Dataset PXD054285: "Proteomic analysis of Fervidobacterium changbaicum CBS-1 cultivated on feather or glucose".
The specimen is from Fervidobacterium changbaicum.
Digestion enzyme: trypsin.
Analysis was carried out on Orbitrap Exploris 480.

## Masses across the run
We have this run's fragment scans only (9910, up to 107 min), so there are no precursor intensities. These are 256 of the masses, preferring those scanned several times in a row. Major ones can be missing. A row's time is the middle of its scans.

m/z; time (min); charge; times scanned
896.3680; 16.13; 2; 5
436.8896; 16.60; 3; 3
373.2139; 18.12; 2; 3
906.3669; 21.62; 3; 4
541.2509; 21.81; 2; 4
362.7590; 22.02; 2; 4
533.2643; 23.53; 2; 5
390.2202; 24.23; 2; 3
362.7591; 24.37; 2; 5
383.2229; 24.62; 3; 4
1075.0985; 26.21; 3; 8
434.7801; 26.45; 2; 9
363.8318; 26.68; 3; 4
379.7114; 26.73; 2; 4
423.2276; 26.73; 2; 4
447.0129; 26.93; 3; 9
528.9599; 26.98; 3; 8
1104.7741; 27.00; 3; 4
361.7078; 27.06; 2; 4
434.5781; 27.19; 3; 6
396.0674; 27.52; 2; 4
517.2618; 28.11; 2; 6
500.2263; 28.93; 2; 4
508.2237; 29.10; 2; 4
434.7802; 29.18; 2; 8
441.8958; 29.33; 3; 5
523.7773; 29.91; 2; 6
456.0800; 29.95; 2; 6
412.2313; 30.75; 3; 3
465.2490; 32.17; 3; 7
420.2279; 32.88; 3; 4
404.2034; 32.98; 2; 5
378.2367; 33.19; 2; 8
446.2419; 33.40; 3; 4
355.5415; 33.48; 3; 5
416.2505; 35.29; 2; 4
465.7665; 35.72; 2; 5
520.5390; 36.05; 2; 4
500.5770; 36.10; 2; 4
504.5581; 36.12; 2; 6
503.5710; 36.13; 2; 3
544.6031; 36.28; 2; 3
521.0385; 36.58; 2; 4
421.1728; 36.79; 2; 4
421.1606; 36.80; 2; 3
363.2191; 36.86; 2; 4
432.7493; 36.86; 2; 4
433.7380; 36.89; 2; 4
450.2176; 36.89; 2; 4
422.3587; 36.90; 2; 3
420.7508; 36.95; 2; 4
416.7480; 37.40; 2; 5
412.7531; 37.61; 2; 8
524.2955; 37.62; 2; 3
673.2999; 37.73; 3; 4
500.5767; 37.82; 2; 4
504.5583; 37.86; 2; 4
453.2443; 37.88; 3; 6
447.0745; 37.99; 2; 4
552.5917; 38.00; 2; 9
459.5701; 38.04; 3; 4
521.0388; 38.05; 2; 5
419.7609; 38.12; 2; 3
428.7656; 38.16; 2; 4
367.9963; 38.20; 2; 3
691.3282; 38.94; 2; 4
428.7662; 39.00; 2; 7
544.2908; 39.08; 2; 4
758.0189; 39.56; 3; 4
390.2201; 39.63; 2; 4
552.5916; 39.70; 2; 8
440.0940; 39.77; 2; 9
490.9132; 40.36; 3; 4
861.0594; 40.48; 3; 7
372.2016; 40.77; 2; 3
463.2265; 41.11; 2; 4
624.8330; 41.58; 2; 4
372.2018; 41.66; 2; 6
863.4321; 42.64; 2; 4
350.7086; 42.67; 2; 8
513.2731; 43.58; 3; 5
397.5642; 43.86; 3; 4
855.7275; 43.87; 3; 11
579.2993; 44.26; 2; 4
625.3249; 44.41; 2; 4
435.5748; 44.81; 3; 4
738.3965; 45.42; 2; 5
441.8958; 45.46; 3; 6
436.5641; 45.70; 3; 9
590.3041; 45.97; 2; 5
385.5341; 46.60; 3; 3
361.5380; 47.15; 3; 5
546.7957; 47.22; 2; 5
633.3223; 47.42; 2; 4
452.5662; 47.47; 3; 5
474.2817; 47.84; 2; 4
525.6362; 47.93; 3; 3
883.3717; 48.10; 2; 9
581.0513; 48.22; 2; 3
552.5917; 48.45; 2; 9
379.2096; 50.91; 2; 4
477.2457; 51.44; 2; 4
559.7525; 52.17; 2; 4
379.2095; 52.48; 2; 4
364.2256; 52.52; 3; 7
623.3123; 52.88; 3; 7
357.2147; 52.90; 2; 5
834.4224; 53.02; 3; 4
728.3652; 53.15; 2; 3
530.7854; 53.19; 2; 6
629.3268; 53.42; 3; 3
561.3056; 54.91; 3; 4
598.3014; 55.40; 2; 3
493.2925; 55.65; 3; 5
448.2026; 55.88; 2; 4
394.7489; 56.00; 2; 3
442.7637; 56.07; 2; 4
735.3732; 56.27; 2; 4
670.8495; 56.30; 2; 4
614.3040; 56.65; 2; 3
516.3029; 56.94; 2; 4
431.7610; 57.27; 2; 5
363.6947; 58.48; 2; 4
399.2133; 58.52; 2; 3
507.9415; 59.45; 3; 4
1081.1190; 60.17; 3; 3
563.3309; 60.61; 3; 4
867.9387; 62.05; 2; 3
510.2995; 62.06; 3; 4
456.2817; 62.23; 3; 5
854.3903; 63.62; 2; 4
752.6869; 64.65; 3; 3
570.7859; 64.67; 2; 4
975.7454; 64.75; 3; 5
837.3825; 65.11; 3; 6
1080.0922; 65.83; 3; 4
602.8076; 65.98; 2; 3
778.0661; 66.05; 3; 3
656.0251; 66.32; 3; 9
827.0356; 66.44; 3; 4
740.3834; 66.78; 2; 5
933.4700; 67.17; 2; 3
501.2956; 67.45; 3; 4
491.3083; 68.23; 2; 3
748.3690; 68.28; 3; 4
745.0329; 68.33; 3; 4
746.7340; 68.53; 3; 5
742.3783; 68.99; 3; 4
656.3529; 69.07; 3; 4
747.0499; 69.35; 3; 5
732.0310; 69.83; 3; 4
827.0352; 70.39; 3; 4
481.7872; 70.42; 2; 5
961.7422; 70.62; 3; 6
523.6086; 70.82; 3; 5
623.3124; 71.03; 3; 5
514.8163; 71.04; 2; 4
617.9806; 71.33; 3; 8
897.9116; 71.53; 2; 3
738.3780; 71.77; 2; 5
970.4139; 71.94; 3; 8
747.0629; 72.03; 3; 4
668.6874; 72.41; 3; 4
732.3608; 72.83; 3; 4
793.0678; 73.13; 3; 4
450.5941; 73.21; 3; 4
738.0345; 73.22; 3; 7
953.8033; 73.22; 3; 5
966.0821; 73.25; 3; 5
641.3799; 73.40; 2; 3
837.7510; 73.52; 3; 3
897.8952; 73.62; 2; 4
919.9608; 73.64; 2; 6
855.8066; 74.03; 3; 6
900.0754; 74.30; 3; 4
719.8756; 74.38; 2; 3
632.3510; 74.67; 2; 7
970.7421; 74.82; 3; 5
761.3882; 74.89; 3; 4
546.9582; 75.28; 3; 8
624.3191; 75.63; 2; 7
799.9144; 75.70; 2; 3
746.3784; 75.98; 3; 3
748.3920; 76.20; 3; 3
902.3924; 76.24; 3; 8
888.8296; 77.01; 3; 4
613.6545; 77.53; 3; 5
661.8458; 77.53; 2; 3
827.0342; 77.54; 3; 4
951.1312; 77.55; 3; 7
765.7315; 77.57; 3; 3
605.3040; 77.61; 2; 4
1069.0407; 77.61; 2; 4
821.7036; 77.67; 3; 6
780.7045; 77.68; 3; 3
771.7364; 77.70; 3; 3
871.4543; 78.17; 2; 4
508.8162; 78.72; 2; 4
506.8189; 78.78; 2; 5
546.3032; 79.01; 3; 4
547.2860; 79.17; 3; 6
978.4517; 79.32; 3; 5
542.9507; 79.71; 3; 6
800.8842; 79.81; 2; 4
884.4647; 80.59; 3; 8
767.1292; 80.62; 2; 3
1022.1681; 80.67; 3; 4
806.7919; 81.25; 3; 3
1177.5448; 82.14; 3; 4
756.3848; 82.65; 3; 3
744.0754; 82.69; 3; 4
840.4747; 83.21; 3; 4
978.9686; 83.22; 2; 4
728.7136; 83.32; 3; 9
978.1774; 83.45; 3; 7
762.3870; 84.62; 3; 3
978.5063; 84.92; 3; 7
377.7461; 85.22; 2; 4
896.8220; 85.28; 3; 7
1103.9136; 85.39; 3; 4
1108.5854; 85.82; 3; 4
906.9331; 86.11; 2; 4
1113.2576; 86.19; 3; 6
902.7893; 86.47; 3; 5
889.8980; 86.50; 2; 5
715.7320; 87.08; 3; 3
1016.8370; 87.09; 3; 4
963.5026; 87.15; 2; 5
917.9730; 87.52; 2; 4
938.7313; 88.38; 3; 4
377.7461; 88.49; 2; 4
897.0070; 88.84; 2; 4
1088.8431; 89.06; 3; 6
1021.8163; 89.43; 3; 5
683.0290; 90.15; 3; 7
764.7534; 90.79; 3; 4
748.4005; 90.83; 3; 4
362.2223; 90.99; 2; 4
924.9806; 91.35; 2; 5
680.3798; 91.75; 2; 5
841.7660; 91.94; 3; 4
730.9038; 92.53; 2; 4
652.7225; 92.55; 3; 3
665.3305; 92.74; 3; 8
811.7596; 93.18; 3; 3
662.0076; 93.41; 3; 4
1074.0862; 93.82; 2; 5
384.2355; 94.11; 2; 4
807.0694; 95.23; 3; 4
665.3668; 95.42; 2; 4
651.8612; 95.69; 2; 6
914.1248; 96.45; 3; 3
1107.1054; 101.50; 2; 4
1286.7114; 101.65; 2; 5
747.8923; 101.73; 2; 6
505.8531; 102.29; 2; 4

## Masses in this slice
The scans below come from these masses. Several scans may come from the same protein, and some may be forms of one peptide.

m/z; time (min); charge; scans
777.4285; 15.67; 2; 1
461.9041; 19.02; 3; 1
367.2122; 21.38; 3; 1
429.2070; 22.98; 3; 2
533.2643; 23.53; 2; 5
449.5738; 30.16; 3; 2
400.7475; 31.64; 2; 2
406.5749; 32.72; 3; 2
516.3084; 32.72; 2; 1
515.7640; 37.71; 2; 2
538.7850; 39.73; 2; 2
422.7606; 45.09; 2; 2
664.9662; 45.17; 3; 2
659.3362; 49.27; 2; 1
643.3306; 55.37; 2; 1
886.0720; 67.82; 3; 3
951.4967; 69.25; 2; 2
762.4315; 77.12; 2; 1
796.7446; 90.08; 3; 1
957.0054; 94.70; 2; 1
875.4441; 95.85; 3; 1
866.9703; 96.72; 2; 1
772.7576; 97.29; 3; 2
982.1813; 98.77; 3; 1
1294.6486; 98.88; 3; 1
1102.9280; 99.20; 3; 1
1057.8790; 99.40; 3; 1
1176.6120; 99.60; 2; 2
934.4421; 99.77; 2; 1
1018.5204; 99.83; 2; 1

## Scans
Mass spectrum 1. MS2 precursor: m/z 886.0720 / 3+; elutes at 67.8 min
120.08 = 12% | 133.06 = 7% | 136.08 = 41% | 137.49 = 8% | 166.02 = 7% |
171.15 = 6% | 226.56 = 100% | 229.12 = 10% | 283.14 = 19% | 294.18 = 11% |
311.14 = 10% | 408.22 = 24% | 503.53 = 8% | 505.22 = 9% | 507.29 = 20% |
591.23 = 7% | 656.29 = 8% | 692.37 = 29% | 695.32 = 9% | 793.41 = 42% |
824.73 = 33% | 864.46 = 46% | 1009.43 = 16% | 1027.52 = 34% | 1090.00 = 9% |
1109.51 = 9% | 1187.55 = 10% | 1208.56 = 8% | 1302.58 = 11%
Interpreted peaks:
y2 +FK: 294.18
y3 +N: 408.22
y4 +V: 507.29
y6 +GQ: 692.37
y7 +T: 793.41
y8 +A: 864.46
y9 +Y: 1027.52
y10 +C(+57.02): 1187.55
y11 +D: 1302.58
b2 +FY: 311.14
b9-H2O: 1009.43
b11-NH3: 1208.56
a2: 283.14
VE internal: 229.12
imm(F): 120.08
imm(Y): 136.08
Interpretation: FYANQTTNSVVEDC(+57.02)YATGQVNFK, highly likely
From: GLUG domain-containing protein (CBS1_07545, A0ABX5QT97)

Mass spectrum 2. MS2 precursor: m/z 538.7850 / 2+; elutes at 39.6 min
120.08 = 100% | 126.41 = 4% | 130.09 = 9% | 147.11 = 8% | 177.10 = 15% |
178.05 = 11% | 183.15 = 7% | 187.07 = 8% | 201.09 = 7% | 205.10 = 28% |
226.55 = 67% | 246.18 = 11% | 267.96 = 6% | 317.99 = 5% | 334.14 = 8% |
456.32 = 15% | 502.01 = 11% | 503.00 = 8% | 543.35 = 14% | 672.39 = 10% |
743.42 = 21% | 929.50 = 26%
Interpreted peaks:
y1 +K: 147.11
y2 +V: 246.18
y4 +PI: 456.32
y5 +S: 543.35
y6 +E: 672.39
y7 +A: 743.42
y9 +GE: 929.50
b2 +FG: 205.10
b3 +E: 334.14
y1-NH3: 130.09
a2: 177.10
GE internal: 187.07
EA internal: 201.09
imm(F): 120.08
Interpretation: FGEAESPIVK, almost certain
From: Fibronectin type-III domain-containing protein (CBS1_06750, A0ABX5QSF4)

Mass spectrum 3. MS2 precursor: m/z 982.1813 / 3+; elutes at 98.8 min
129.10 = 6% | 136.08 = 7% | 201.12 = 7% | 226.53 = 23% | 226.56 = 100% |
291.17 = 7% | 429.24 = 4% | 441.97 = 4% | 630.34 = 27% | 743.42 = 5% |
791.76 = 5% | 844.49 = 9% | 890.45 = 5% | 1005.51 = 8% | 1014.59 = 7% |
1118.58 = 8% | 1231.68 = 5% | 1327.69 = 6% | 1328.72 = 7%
Interpreted peaks:
y3 +SGK: 291.17
y6 +PEI: 630.34
y7 +I: 743.42
y8 +T: 844.49
y10 +GI: 1014.59
y13 +PDT: 1327.69
b8: 1005.51
b9 +I: 1118.58
b10 +L: 1231.68
y1-H2O: 129.10
a2: 201.12
imm(Y): 136.08
Interpretation: DIYGWKLEILNSANPDTGITIPEISGK, highly likely
From: GLUG domain-containing protein (CBS1_07545, A0ABX5QT97)

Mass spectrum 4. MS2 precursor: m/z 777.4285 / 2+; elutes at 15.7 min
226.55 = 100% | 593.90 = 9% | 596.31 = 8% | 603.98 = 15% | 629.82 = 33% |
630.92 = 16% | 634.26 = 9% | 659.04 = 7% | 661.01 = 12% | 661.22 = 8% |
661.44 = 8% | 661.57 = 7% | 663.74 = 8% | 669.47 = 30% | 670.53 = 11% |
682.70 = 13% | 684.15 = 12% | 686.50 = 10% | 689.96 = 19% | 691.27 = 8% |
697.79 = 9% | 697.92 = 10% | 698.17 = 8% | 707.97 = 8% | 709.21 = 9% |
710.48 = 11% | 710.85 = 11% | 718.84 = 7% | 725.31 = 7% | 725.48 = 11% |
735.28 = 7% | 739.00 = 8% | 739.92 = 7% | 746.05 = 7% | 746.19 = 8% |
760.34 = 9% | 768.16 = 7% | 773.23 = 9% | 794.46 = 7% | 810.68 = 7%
Interpreted peaks: none
Interpretation: unidentified

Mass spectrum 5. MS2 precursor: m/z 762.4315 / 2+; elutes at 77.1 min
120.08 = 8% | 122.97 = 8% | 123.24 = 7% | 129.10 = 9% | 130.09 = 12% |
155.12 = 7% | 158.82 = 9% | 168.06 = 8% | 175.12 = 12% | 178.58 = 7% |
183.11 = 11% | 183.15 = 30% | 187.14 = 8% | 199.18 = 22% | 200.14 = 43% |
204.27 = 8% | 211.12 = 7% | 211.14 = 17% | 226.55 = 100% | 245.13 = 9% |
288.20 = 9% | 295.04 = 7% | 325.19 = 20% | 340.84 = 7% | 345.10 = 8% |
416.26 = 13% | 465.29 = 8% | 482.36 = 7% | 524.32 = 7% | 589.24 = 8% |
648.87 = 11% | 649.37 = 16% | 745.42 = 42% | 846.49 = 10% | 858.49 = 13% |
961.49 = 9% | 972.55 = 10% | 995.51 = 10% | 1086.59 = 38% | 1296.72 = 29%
Interpreted peaks:
y1 +R: 175.12
y2 +L: 288.20
y3 +Q: 416.26
y6 +TID: 745.42
y7 +I: 858.49
y8 +N: 972.55
y9 +N: 1086.59
y11 +PI: 1296.72
y11++: 648.87
b3 +NLP: 325.19
a2: 200.14
y11++ M+1: 649.37
Interpretation: NLPINNITIDQLR, almost certain
From: Phosphate-binding protein (CBS1_06470, A0ABX5QSM9)

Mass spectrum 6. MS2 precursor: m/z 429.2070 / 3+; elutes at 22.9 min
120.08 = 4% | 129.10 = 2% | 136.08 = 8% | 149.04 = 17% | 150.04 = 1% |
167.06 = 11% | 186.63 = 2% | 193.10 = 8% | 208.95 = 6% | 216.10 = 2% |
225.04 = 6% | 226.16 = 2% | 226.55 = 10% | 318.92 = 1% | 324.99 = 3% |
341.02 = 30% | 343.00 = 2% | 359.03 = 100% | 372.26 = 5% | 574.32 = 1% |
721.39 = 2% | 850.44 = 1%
Interpreted peaks:
y3 +PKK: 372.26
y3++: 186.63
y5 +SD: 574.32
y6 +F: 721.39
y7 +E: 850.44
y1-H2O: 129.10
a2: 193.10
imm(F): 120.08
imm(Y): 136.08
Interpretation: GYTNEFSDPKK, highly likely
From: BMP family ABC transporter substrate-binding protein (CBS1_08005, A0ABX5QT34)

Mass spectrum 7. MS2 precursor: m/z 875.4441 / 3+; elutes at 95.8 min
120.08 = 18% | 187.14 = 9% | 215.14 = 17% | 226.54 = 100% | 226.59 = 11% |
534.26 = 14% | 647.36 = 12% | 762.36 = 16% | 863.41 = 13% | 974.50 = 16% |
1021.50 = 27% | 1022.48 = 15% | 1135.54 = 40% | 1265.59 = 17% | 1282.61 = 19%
Interpreted peaks:
y5: 534.26
y6 +I: 647.36
y7 +D: 762.36
y8 +T: 863.41
y10 +GT: 1021.50
y11 +N: 1135.54
y12 +F: 1282.61
b2 +IT: 215.14
b11: 974.50
y12-NH3: 1265.59
a2: 187.14
imm(F): 120.08
Interpretation: ITLEGAGSSTGIAALFNGTTDIANSSR, highly likely
From: Phosphate-binding protein (CBS1_06470, A0ABX5QSM9)

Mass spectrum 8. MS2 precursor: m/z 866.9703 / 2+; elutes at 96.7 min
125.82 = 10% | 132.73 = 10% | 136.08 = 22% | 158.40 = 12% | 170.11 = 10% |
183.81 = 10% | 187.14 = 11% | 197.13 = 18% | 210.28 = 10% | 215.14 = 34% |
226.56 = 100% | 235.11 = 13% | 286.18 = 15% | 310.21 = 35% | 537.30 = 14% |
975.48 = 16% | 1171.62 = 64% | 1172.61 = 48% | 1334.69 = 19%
Interpreted peaks:
y5: 537.30
y9: 975.48
y11 +PV: 1171.62
y12 +Y: 1334.69
b2 +IT: 215.14
y3-NH3: 286.18
b2-H2O: 197.13
b3-H2O: 310.21
a2: 187.14
AY internal: 235.11
imm(Y): 136.08
Interpretation: ITIAYPVFGSFYAGVK, highly likely
From: Uncharacterized protein (CBS1_01000, A0ABX5QQC9)

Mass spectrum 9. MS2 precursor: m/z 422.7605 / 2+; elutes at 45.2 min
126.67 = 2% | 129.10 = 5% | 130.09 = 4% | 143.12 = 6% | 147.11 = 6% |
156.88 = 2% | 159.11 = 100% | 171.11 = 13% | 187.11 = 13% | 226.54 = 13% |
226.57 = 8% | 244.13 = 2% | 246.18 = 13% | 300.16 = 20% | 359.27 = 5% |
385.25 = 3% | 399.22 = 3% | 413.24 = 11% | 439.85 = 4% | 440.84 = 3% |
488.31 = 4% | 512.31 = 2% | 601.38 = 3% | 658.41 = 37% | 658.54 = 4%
Interpreted peaks:
y1 +K: 147.11
y2 +V: 246.18
y3 +I: 359.27
y4 +E: 488.31
y6 +GI: 658.41
b2 +SV: 187.11
b3 +G: 244.13
y1-H2O: 129.10
y1-NH3: 130.09
a2: 159.11
GI-CO internal: 143.12
GI internal: 171.11
GIE internal: 300.16
VGIE internal: 399.22
GIEI internal: 413.24
Interpretation: SVGIEIVK, almost certain
From: GLUG domain-containing protein (CBS1_07545, A0ABX5QT97)

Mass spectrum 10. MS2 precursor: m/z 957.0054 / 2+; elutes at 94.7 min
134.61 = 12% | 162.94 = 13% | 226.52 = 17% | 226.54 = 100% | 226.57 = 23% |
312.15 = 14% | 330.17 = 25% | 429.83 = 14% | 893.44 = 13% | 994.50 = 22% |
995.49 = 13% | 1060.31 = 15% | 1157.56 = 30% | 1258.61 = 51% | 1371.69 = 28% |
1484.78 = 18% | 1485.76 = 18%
Interpreted peaks:
y8: 893.44
y9 +T: 994.50
y10 +Y: 1157.56
y11 +T: 1258.61
y12 +L: 1371.69
y13 +L: 1484.78
b3 +ESL: 330.17
b3-H2O: 312.15
Interpretation: ESLVLLTYTVQAGDTFR, highly likely

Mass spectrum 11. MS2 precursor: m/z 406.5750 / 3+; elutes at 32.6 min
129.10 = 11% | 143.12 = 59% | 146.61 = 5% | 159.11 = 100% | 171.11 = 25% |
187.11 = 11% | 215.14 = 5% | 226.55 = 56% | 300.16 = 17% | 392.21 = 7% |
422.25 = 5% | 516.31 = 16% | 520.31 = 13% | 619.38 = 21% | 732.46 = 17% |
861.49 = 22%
Against scan 9, this peptide measures about 373.20 Da heavier. The peaks in common include that scan's b2. Moved by the same mass: scan 9's y1 to 520.31 (y5 here), y2 to 619.38 (y6 here), y3 to 732.46 (y7 here), y4 to 861.49 (y8 here).
Interpreted peaks:
y4: 392.21
y5 +K: 520.31
y6 +V: 619.38
y7 +I: 732.46
y8 +E: 861.49
y10++ +GI: 516.31
b2 +SV: 187.11
y1-H2O: 129.10
y8-H2O++: 422.25
a2: 159.11
GI-CO internal: 143.12
GI internal: 171.11
GIE internal: 300.16
Interpretation: SVGIEIVKGTSK, almost certain
From: GLUG domain-containing protein (CBS1_07545, A0ABX5QT97)

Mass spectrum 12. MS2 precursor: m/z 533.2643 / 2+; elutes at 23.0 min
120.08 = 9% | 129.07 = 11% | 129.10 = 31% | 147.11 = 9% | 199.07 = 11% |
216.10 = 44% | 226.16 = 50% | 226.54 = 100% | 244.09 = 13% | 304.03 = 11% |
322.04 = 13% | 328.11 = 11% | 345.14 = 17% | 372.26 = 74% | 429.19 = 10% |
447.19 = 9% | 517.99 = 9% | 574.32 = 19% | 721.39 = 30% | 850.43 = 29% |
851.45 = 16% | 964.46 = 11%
Relative to scan 6, this peptide measures about 220.09 Da lighter. Recurring here: that scan's y3, y5, y6 and y7.
Interpreted peaks:
y1 +K: 147.11
y3 +PK: 372.26
y5 +SD: 574.32
y6 +F: 721.39
y7 +E: 850.43
y8 +N: 964.46
b2 +TN: 216.10
b3 +E: 345.14
y1-H2O: 129.10
b2-NH3: 199.07
b3-NH3: 328.11
PK internal: 226.16
NE internal: 244.09
imm(F): 120.08
Interpretation: TNEFSDPKK, almost certain
From: BMP family ABC transporter substrate-binding protein (CBS1_08005, A0ABX5QT34)

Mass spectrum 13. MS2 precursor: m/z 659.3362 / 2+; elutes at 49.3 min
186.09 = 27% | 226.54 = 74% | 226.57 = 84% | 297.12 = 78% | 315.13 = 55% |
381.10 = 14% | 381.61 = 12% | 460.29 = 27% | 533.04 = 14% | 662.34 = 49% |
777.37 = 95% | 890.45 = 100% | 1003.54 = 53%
Interpreted peaks:
y4: 460.29
y6 +SD: 662.34
y7 +D: 777.37
y8 +L: 890.45
y9 +I: 1003.54
b3 +EGQ: 315.13
b3-H2O: 297.12
GQ internal: 186.09
Interpretation: EGQILDSDTLAR, highly likely
From: Uncharacterized protein (CBS1_01000, A0ABX5QQC9)

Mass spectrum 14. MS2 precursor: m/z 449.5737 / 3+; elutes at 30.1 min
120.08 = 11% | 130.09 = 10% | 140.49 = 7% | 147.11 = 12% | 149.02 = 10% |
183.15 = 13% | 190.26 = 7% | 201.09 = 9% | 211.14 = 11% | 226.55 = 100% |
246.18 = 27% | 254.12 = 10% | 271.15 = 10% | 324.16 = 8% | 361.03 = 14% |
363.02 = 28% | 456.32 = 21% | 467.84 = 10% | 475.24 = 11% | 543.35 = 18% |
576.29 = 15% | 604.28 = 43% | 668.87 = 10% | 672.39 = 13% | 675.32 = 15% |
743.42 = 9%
Against scan 2, this peptide measures about 270.14 Da heavier. The peaks in common include scan 2's y1, y2, y4, y5, y6 and y7. Moved by the same mass: scan 2's b2 to 475.24 (b4 here), b3 to 604.28 (b5 here).
Interpreted peaks:
y1 +K: 147.11
y2 +V: 246.18
y4 +PI: 456.32
y5 +S: 543.35
y6 +E: 672.39
y7 +A: 743.42
b2 +NR: 271.15
b4 +FG: 475.24
b5 +E: 604.28
b6 +A: 675.32
y1-NH3: 130.09
b2-NH3: 254.12
PI-CO internal: 183.15
EA internal: 201.09
PI internal: 211.14
imm(F): 120.08
Interpretation: NRFGEAESPIVK, almost certain
From: Fibronectin type-III domain-containing protein (CBS1_06750, A0ABX5QSF4)

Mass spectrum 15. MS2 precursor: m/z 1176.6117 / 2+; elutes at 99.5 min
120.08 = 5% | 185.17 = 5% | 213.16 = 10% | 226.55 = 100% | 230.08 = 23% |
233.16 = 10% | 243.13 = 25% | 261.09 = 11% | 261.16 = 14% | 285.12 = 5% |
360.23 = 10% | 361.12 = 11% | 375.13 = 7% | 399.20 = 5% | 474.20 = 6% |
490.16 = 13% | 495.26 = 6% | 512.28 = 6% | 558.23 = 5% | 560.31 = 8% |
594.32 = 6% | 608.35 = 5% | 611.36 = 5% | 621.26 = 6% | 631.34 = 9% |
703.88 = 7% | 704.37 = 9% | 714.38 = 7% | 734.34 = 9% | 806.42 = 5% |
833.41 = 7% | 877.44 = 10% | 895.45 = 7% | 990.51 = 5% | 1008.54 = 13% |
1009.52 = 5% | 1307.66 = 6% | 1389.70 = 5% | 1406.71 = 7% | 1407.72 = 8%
Interpreted peaks:
y6: 621.26
y7 +I: 734.34
y8 +V: 833.41
b2 +FL: 261.16
b3 +V: 360.23
b5 +AE: 560.31
b8 +ATY: 895.45
b9 +I: 1008.54
b12 +NGQ: 1307.66
y2-H2O: 243.13
b7-H2O: 714.38
b13-NH3: 1389.70
a2: 233.16
DGG internal: 230.08
DGGM internal: 361.12
GGME internal: 375.13
NGQV internal: 399.20
imm(F): 120.08
Interpretation: FLVAEATYINGQVIVIDGGMEL, almost certain

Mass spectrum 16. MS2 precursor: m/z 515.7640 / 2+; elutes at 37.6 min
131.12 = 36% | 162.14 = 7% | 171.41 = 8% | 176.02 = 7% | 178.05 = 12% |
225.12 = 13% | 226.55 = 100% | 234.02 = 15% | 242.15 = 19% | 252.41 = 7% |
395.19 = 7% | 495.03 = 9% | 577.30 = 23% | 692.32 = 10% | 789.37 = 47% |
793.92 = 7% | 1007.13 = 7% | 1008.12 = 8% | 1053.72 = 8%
Interpreted peaks:
y5: 577.30
y6 +D: 692.32
y7 +P: 789.37
y7++: 395.19
b2 +LQ: 242.15
b2-NH3: 225.12
Interpretation: LQPDFGPEK, highly likely
From: Uncharacterized protein (CBS1_01000, A0ABX5QQC9)

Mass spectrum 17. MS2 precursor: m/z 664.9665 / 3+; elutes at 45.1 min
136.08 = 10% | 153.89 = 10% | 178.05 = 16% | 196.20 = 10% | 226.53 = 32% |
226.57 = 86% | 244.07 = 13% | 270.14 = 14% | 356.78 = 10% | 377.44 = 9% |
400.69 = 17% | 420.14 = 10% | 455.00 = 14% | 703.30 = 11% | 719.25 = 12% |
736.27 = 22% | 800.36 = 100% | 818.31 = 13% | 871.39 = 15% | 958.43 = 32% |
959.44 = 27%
Interpreted peaks:
y6: 703.30
y7 +P: 800.36
y7++: 400.69
y8 +A: 871.39
y9 +S: 958.43
b6: 736.27
b6-NH3: 719.25
b7-NH3: 818.31
Interpretation: QC(+57.02)FADNVTVSAPNNDNAR, highly likely
From: GLUG domain-containing protein (CBS1_07545, A0ABX5QT97)

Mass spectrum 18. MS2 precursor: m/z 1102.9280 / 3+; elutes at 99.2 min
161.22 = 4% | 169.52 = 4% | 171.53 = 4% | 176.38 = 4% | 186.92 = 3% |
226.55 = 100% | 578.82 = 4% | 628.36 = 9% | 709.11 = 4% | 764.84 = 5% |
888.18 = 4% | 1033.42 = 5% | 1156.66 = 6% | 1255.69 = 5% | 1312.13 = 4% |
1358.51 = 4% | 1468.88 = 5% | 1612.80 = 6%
Interpreted peaks:
y15: 1612.80
b10: 1156.66
b10++: 578.82
b11 +V: 1255.69
b11++: 628.36
Interpretation: ILTISKEEIEVVIINPVTGLLASYDDYNGK, about even
From: GLUG domain-containing protein (CBS1_07545, A0ABX5QT97), if the peptide is right

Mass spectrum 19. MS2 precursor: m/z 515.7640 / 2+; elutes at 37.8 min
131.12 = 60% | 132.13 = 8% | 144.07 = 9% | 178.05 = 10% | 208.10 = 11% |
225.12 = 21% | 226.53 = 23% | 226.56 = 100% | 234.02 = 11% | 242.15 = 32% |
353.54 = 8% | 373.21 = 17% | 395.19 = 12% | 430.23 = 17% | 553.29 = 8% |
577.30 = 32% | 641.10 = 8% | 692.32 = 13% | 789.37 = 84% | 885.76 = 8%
Same precursor as scan 16 and at about the same time. Recurring here: scan 16's b2, y5, y6, y7 and y7++.
Interpreted peaks:
y3 +PEK: 373.21
y4 +G: 430.23
y5 +F: 577.30
y6 +D: 692.32
y7 +P: 789.37
y7++: 395.19
b2 +LQ: 242.15
b2-NH3: 225.12
Interpretation: LQPDFGPEK, almost certain
From: Uncharacterized protein (CBS1_01000, A0ABX5QQC9)

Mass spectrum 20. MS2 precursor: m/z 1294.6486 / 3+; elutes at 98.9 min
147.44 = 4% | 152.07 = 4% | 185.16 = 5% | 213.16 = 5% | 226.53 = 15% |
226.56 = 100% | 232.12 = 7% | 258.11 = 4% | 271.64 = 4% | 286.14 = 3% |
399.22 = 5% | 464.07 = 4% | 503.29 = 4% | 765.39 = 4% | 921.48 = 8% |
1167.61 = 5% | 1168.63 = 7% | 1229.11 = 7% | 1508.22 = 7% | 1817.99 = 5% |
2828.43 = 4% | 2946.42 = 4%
Interpreted peaks:
y5: 503.29
y7 +FD: 765.39
y9 +GV: 921.48
y11 +FV: 1167.61
y24++: 1229.11
b2 +LV: 213.16
b4 +AD: 399.22
a2: 185.16
Interpretation: LVADIDLQGANWEPIGTYSSNLAQSAFVGVFDGNGKK, about even
From: GLUG domain-containing protein (CBS1_07545, A0ABX5QT97), if the peptide is right

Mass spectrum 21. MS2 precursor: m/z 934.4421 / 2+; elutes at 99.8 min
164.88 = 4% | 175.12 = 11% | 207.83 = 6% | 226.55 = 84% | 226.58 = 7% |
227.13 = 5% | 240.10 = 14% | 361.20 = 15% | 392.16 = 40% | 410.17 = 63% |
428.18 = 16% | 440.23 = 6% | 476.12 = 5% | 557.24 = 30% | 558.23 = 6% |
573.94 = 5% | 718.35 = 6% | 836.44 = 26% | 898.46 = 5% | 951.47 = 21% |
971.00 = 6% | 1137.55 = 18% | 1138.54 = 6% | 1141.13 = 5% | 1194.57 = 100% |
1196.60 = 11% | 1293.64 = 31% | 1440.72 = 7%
Interpreted peaks:
y1 +R: 175.12
y2 +W: 361.20
y6: 836.44
y7 +D: 951.47
y8 +W: 1137.55
y9 +G: 1194.57
y10 +V: 1293.64
y11 +F: 1440.72
b2 +(-17.03)-QQ: 240.10
b4 +ST: 428.18
b4-H2O: 410.17
b5-H2O: 557.24
Interpretation: (-17.03)-QQSTFVGWDFTNIWR, almost certain
From: GLUG domain-containing protein (CBS1_07545, A0ABX5QT97)

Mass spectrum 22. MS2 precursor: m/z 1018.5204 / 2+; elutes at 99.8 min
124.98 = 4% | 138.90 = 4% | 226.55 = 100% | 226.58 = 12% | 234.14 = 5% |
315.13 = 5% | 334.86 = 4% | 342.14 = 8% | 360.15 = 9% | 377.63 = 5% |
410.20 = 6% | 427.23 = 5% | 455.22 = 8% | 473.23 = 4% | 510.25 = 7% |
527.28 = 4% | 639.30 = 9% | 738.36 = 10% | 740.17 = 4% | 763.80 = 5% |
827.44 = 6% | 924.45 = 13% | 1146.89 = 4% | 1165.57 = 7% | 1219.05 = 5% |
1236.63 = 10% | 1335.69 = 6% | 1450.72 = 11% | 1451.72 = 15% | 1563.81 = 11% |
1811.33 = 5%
Interpreted peaks:
y2 +SK: 234.14
y4 +EF: 510.25
y5 +E: 639.30
y6 +V: 738.36
y7 +W: 924.45
y9 +QL: 1165.57
y10 +A: 1236.63
y11 +V: 1335.69
y12 +D: 1450.72
y13 +L: 1563.81
b4: 360.15
b5 +L: 473.23
b4-H2O: 342.14
b5-H2O: 455.22
y12 M+1: 1451.72
Interpretation: GSNTLLDVAQLWVEEFSK, almost certain
From: Phosphate-binding protein (CBS1_06470, A0ABX5QSM9)

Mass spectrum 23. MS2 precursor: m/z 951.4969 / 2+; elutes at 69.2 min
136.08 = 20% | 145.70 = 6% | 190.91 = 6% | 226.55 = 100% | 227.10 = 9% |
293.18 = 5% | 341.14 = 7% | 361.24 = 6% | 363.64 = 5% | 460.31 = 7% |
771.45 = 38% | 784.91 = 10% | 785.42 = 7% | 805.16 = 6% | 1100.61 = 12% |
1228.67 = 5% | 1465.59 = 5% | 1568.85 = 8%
Interpreted peaks:
y3 +TLK: 361.24
y4 +V: 460.31
y7 +PVD: 771.45
y10 +TEV: 1100.61
y12 +GA: 1228.67
y15++ +PEN: 784.91
PE internal: 227.10
PEN internal: 341.14
imm(Y): 136.08
Interpretation: AVYPENGATEVPVDVTLK, highly likely
From: Fibronectin type-III domain-containing protein (CBS1_06750, A0ABX5QSF4)

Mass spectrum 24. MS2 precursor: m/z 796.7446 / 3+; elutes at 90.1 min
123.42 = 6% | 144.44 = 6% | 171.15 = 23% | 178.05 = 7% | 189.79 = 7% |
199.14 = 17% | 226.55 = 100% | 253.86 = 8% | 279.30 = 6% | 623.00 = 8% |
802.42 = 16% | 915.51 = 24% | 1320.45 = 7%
Interpreted peaks:
y7: 802.42
y8 +I: 915.51
b2 +VV: 199.14
a2: 171.15
Interpretation: VVFTTYSETSTGTVIDLENIAK, about even

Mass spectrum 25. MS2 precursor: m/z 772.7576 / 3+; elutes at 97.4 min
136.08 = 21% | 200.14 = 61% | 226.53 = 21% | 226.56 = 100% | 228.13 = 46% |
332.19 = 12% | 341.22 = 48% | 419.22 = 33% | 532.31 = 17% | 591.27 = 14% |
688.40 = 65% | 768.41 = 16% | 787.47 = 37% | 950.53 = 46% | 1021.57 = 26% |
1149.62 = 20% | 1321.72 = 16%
Interpreted peaks:
y4: 332.19
y5 +S: 419.22
y6 +L: 532.31
y8 +GV: 688.40
y9 +V: 787.47
y10 +Y: 950.53
y11 +A: 1021.57
y12 +Q: 1149.62
y14 +TA: 1321.72
b2 +NL: 228.13
b3 +I: 341.22
b7: 768.41
a2: 200.14
imm(Y): 136.08
Interpretation: NLILENANITAQAYVGVLSGGAK, almost certain
From: GLUG domain-containing protein (CBS1_07545, A0ABX5QT97)

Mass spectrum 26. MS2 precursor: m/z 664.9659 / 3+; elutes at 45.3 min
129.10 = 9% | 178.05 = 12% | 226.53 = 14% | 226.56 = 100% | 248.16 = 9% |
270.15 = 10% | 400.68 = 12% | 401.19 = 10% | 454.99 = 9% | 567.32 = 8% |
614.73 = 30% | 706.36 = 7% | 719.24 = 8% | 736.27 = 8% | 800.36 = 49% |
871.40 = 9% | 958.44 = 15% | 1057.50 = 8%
The same precursor as scan 17 and at about the same time. The peaks in common include that scan's b6, y7, y7++, y8 and y9.
Interpreted peaks:
y7: 800.36
y7++: 400.68
y8 +A: 871.40
y9 +S: 958.44
y10 +V: 1057.50
b6: 736.27
b6-NH3: 719.24
Interpretation: QC(+57.02)FADNVTVSAPNNDNAR, highly likely
From: GLUG domain-containing protein (CBS1_07545, A0ABX5QT97)

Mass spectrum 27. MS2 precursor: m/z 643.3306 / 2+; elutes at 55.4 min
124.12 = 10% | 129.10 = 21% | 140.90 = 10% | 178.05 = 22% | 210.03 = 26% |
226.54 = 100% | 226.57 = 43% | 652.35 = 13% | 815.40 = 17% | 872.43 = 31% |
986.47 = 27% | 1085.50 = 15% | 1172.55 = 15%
Interpreted peaks:
y5: 652.35
y6 +Y: 815.40
y7 +G: 872.43
y8 +N: 986.47
y10 +SV: 1172.55
Interpretation: ISVNGYSYNIR, almost certain
From: PDZ domain-containing protein (CBS1_03955, A0ABX5QR70)

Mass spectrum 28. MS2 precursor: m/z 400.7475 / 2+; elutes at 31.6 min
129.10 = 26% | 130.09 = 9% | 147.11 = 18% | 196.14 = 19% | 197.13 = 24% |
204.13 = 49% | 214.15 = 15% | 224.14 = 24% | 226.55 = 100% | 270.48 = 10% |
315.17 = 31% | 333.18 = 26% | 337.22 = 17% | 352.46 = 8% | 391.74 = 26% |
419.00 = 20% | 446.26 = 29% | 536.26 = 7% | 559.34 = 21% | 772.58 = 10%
Interpreted peaks:
y1 +K: 147.11
y2 +G: 204.13
y3 +E: 333.18
y4 +I: 446.26
y5 +I: 559.34
y1-H2O: 129.10
y1-NH3: 130.09
y3-H2O: 315.17
b2-H2O: 224.14
b3-H2O: 337.22
a2: 214.15
p-H2O++: 391.74
Interpretation: QLIIEGK, more likely than not / QLLIEGK, less likely
Mass alone cannot separate the I and L versions.
From: BMP family ABC transporter substrate-binding protein (CBS1_08005, A0ABX5QT34)

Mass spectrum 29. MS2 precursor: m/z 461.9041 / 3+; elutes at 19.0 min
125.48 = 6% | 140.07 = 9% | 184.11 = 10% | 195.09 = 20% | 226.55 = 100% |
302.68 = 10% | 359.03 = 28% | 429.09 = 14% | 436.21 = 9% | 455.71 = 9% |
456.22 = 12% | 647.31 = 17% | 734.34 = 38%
Interpreted peaks:
y6: 647.31
y7 +S: 734.34
y8++ +H: 436.21
y9-H2O++: 455.71
p-NH3+++: 456.22
Interpretation: QTLLGHSGQDTAR, highly likely
From: Fibronectin type-III domain-containing protein (CBS1_06750, A0ABX5QSF4)

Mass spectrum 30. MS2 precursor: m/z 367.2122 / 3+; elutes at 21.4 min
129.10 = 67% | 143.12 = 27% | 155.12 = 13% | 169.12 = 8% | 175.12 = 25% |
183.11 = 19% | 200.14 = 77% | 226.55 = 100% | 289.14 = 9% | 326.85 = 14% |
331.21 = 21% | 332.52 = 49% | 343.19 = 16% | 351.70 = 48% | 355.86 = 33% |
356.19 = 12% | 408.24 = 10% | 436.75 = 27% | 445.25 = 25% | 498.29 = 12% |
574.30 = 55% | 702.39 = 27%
Interpreted peaks:
y1 +R: 175.12
y3 +GV: 331.21
y4 +N: 445.25
y5 +E: 574.30
y6 +K: 702.39
y6++: 351.70
y7++ +L: 408.24
y8++ +G: 436.75
y6-NH3++: 343.19
a2: 200.14
Interpretation: NLGLKENGVR, almost certain
From: BMP family ABC transporter substrate-binding protein (CBS1_08005, A0ABX5QT34)

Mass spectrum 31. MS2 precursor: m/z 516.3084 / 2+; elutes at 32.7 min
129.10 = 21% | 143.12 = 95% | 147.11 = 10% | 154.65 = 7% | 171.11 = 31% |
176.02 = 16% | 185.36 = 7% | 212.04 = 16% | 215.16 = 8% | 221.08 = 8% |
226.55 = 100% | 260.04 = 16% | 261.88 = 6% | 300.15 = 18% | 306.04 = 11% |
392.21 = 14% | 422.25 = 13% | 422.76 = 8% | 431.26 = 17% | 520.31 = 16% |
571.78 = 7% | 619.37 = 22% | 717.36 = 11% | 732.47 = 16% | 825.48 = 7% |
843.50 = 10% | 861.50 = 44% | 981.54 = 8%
Compared with scan 11, the neutral mass is about 186.10 Da lighter. Shared peaks include that scan's y4, y5, y6, y7 and y8.
Interpreted peaks:
y1 +K: 147.11
y4 +GTS: 392.21
y5 +K: 520.31
y6 +V: 619.37
y7 +I: 732.47
y8 +E: 861.50
y8++: 431.26
b2 +GI: 171.11
b3 +E: 300.15
y1-H2O: 129.10
y8-H2O: 843.50
y8-H2O++: 422.25
a2: 143.12
Interpretation: GIEIVKGTSK, almost certain
From: GLUG domain-containing protein (CBS1_07545, A0ABX5QT97)

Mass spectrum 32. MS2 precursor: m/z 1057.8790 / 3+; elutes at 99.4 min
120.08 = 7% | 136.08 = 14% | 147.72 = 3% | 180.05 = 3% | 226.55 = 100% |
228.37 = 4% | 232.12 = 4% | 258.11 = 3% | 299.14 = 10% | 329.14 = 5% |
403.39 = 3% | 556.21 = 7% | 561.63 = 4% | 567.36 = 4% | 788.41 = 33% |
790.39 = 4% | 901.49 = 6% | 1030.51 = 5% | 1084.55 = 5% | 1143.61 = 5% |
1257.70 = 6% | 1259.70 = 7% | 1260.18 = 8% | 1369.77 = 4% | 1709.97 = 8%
Interpreted peaks:
y7: 788.41
y8 +L: 901.49
y10 +IE: 1143.61
y15: 1709.97
b4: 556.21
a2: 299.14
NDV internal: 329.14
imm(F): 120.08
imm(Y): 136.08
Interpretation: YYNDVWEFVVFPDKIIIELPMVTNAR, about even
From: GLUG domain-containing protein (CBS1_07545, A0ABX5QT97), if the peptide is right

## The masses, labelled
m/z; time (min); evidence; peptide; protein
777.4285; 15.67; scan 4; unknown; -
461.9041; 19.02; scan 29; QTLLGHSGQDTAR; Fibronectin type-III domain-containing protein (A0ABX5QSF4)
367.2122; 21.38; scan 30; NLGLKENGVR; BMP family ABC transporter substrate-binding protein (A0ABX5QT34)
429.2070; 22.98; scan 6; GYTNEFSDPKK; BMP family ABC transporter substrate-binding protein (A0ABX5QT34)
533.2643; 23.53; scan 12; TNEFSDPKK; BMP family ABC transporter substrate-binding protein (A0ABX5QT34)
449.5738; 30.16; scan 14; NRFGEAESPIVK; Fibronectin type-III domain-containing protein (A0ABX5QSF4)
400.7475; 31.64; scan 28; QLIIEGK (I or L uncertain); BMP family ABC transporter substrate-binding protein (A0ABX5QT34)
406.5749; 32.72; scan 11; SVGIEIVKGTSK; GLUG domain-containing protein (A0ABX5QT97)
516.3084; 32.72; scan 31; GIEIVKGTSK; GLUG domain-containing protein (A0ABX5QT97)
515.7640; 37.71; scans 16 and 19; LQPDFGPEK; Uncharacterized protein (A0ABX5QQC9)
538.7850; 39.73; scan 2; FGEAESPIVK; Fibronectin type-III domain-containing protein (A0ABX5QSF4)
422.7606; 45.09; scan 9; SVGIEIVK; GLUG domain-containing protein (A0ABX5QT97)
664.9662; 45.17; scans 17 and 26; QC(+57.02)FADNVTVSAPNNDNAR; GLUG domain-containing protein (A0ABX5QT97)
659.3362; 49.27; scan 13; EGQILDSDTLAR; Uncharacterized protein (A0ABX5QQC9)
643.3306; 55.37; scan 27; ISVNGYSYNIR; PDZ domain-containing protein (A0ABX5QR70)
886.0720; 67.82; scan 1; FYANQTTNSVVEDC(+57.02)YATGQVNFK; GLUG domain-containing protein (A0ABX5QT97)
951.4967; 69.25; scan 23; AVYPENGATEVPVDVTLK; Fibronectin type-III domain-containing protein (A0ABX5QSF4)
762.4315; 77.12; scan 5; NLPINNITIDQLR; Phosphate-binding protein (A0ABX5QSM9)
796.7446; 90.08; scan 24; VVFTTYSETSTGTVIDLENIAK (uncertain); -
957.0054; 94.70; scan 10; ESLVLLTYTVQAGDTFR; -
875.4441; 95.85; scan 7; ITLEGAGSSTGIAALFNGTTDIANSSR; Phosphate-binding protein (A0ABX5QSM9)
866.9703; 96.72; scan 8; ITIAYPVFGSFYAGVK; Uncharacterized protein (A0ABX5QQC9)
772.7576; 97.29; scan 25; NLILENANITAQAYVGVLSGGAK; GLUG domain-containing protein (A0ABX5QT97)
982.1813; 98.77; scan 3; DIYGWKLEILNSANPDTGITIPEISGK; GLUG domain-containing protein (A0ABX5QT97)
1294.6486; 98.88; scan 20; LVADIDLQGANWEPIGTYSSNLAQSAFVGVFDGNGKK (uncertain); GLUG domain-containing protein (A0ABX5QT97), if the peptide is right
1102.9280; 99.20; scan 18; ILTISKEEIEVVIINPVTGLLASYDDYNGK (uncertain); GLUG domain-containing protein (A0ABX5QT97), if the peptide is right
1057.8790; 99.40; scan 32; YYNDVWEFVVFPDKIIIELPMVTNAR (uncertain); GLUG domain-containing protein (A0ABX5QT97), if the peptide is right
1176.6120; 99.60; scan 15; FLVAEATYINGQVIVIDGGMEL; -
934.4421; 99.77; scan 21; (-17.03)-QQSTFVGWDFTNIWR; GLUG domain-containing protein (A0ABX5QT97)
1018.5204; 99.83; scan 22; GSNTLLDVAQLWVEEFSK; Phosphate-binding protein (A0ABX5QSM9)

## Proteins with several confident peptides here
- Scans 1, 3, 9, 11, 17, 21, 25, 26 and 31: 8 peptides of GLUG domain-containing protein (CBS1_07545, A0ABX5QT97). These scans cover residues 43-69, 296-307, 512-534, 580-597, 605-627 and 719-733 of its 747 residues. Scans 18, 20 and 32 may belong here too.
- Scans 2, 14, 23 and 29: 4 peptides of Fibronectin type-III domain-containing protein (CBS1_06750, A0ABX5QSF4). These scans cover residues 538-549, 652-669 and 741-753 of its 1133 residues.
- Scans 5, 7 and 22: 3 peptides of Phosphate-binding protein (CBS1_06470, A0ABX5QSM9). These scans cover residues 27-44, 51-77 and 111-123 of its 275 residues.
- Scans 6, 12, 28 and 30: 4 peptides of BMP family ABC transporter substrate-binding protein (CBS1_08005, A0ABX5QT34). These scans cover residues 189-199, 303-312 and 339-345 of its 367 residues.
- Scans 8, 13, 16 and 19: 3 peptides of Uncharacterized protein (CBS1_01000, A0ABX5QQC9). These scans cover residues 269-277 and 343-370 of its 390 residues.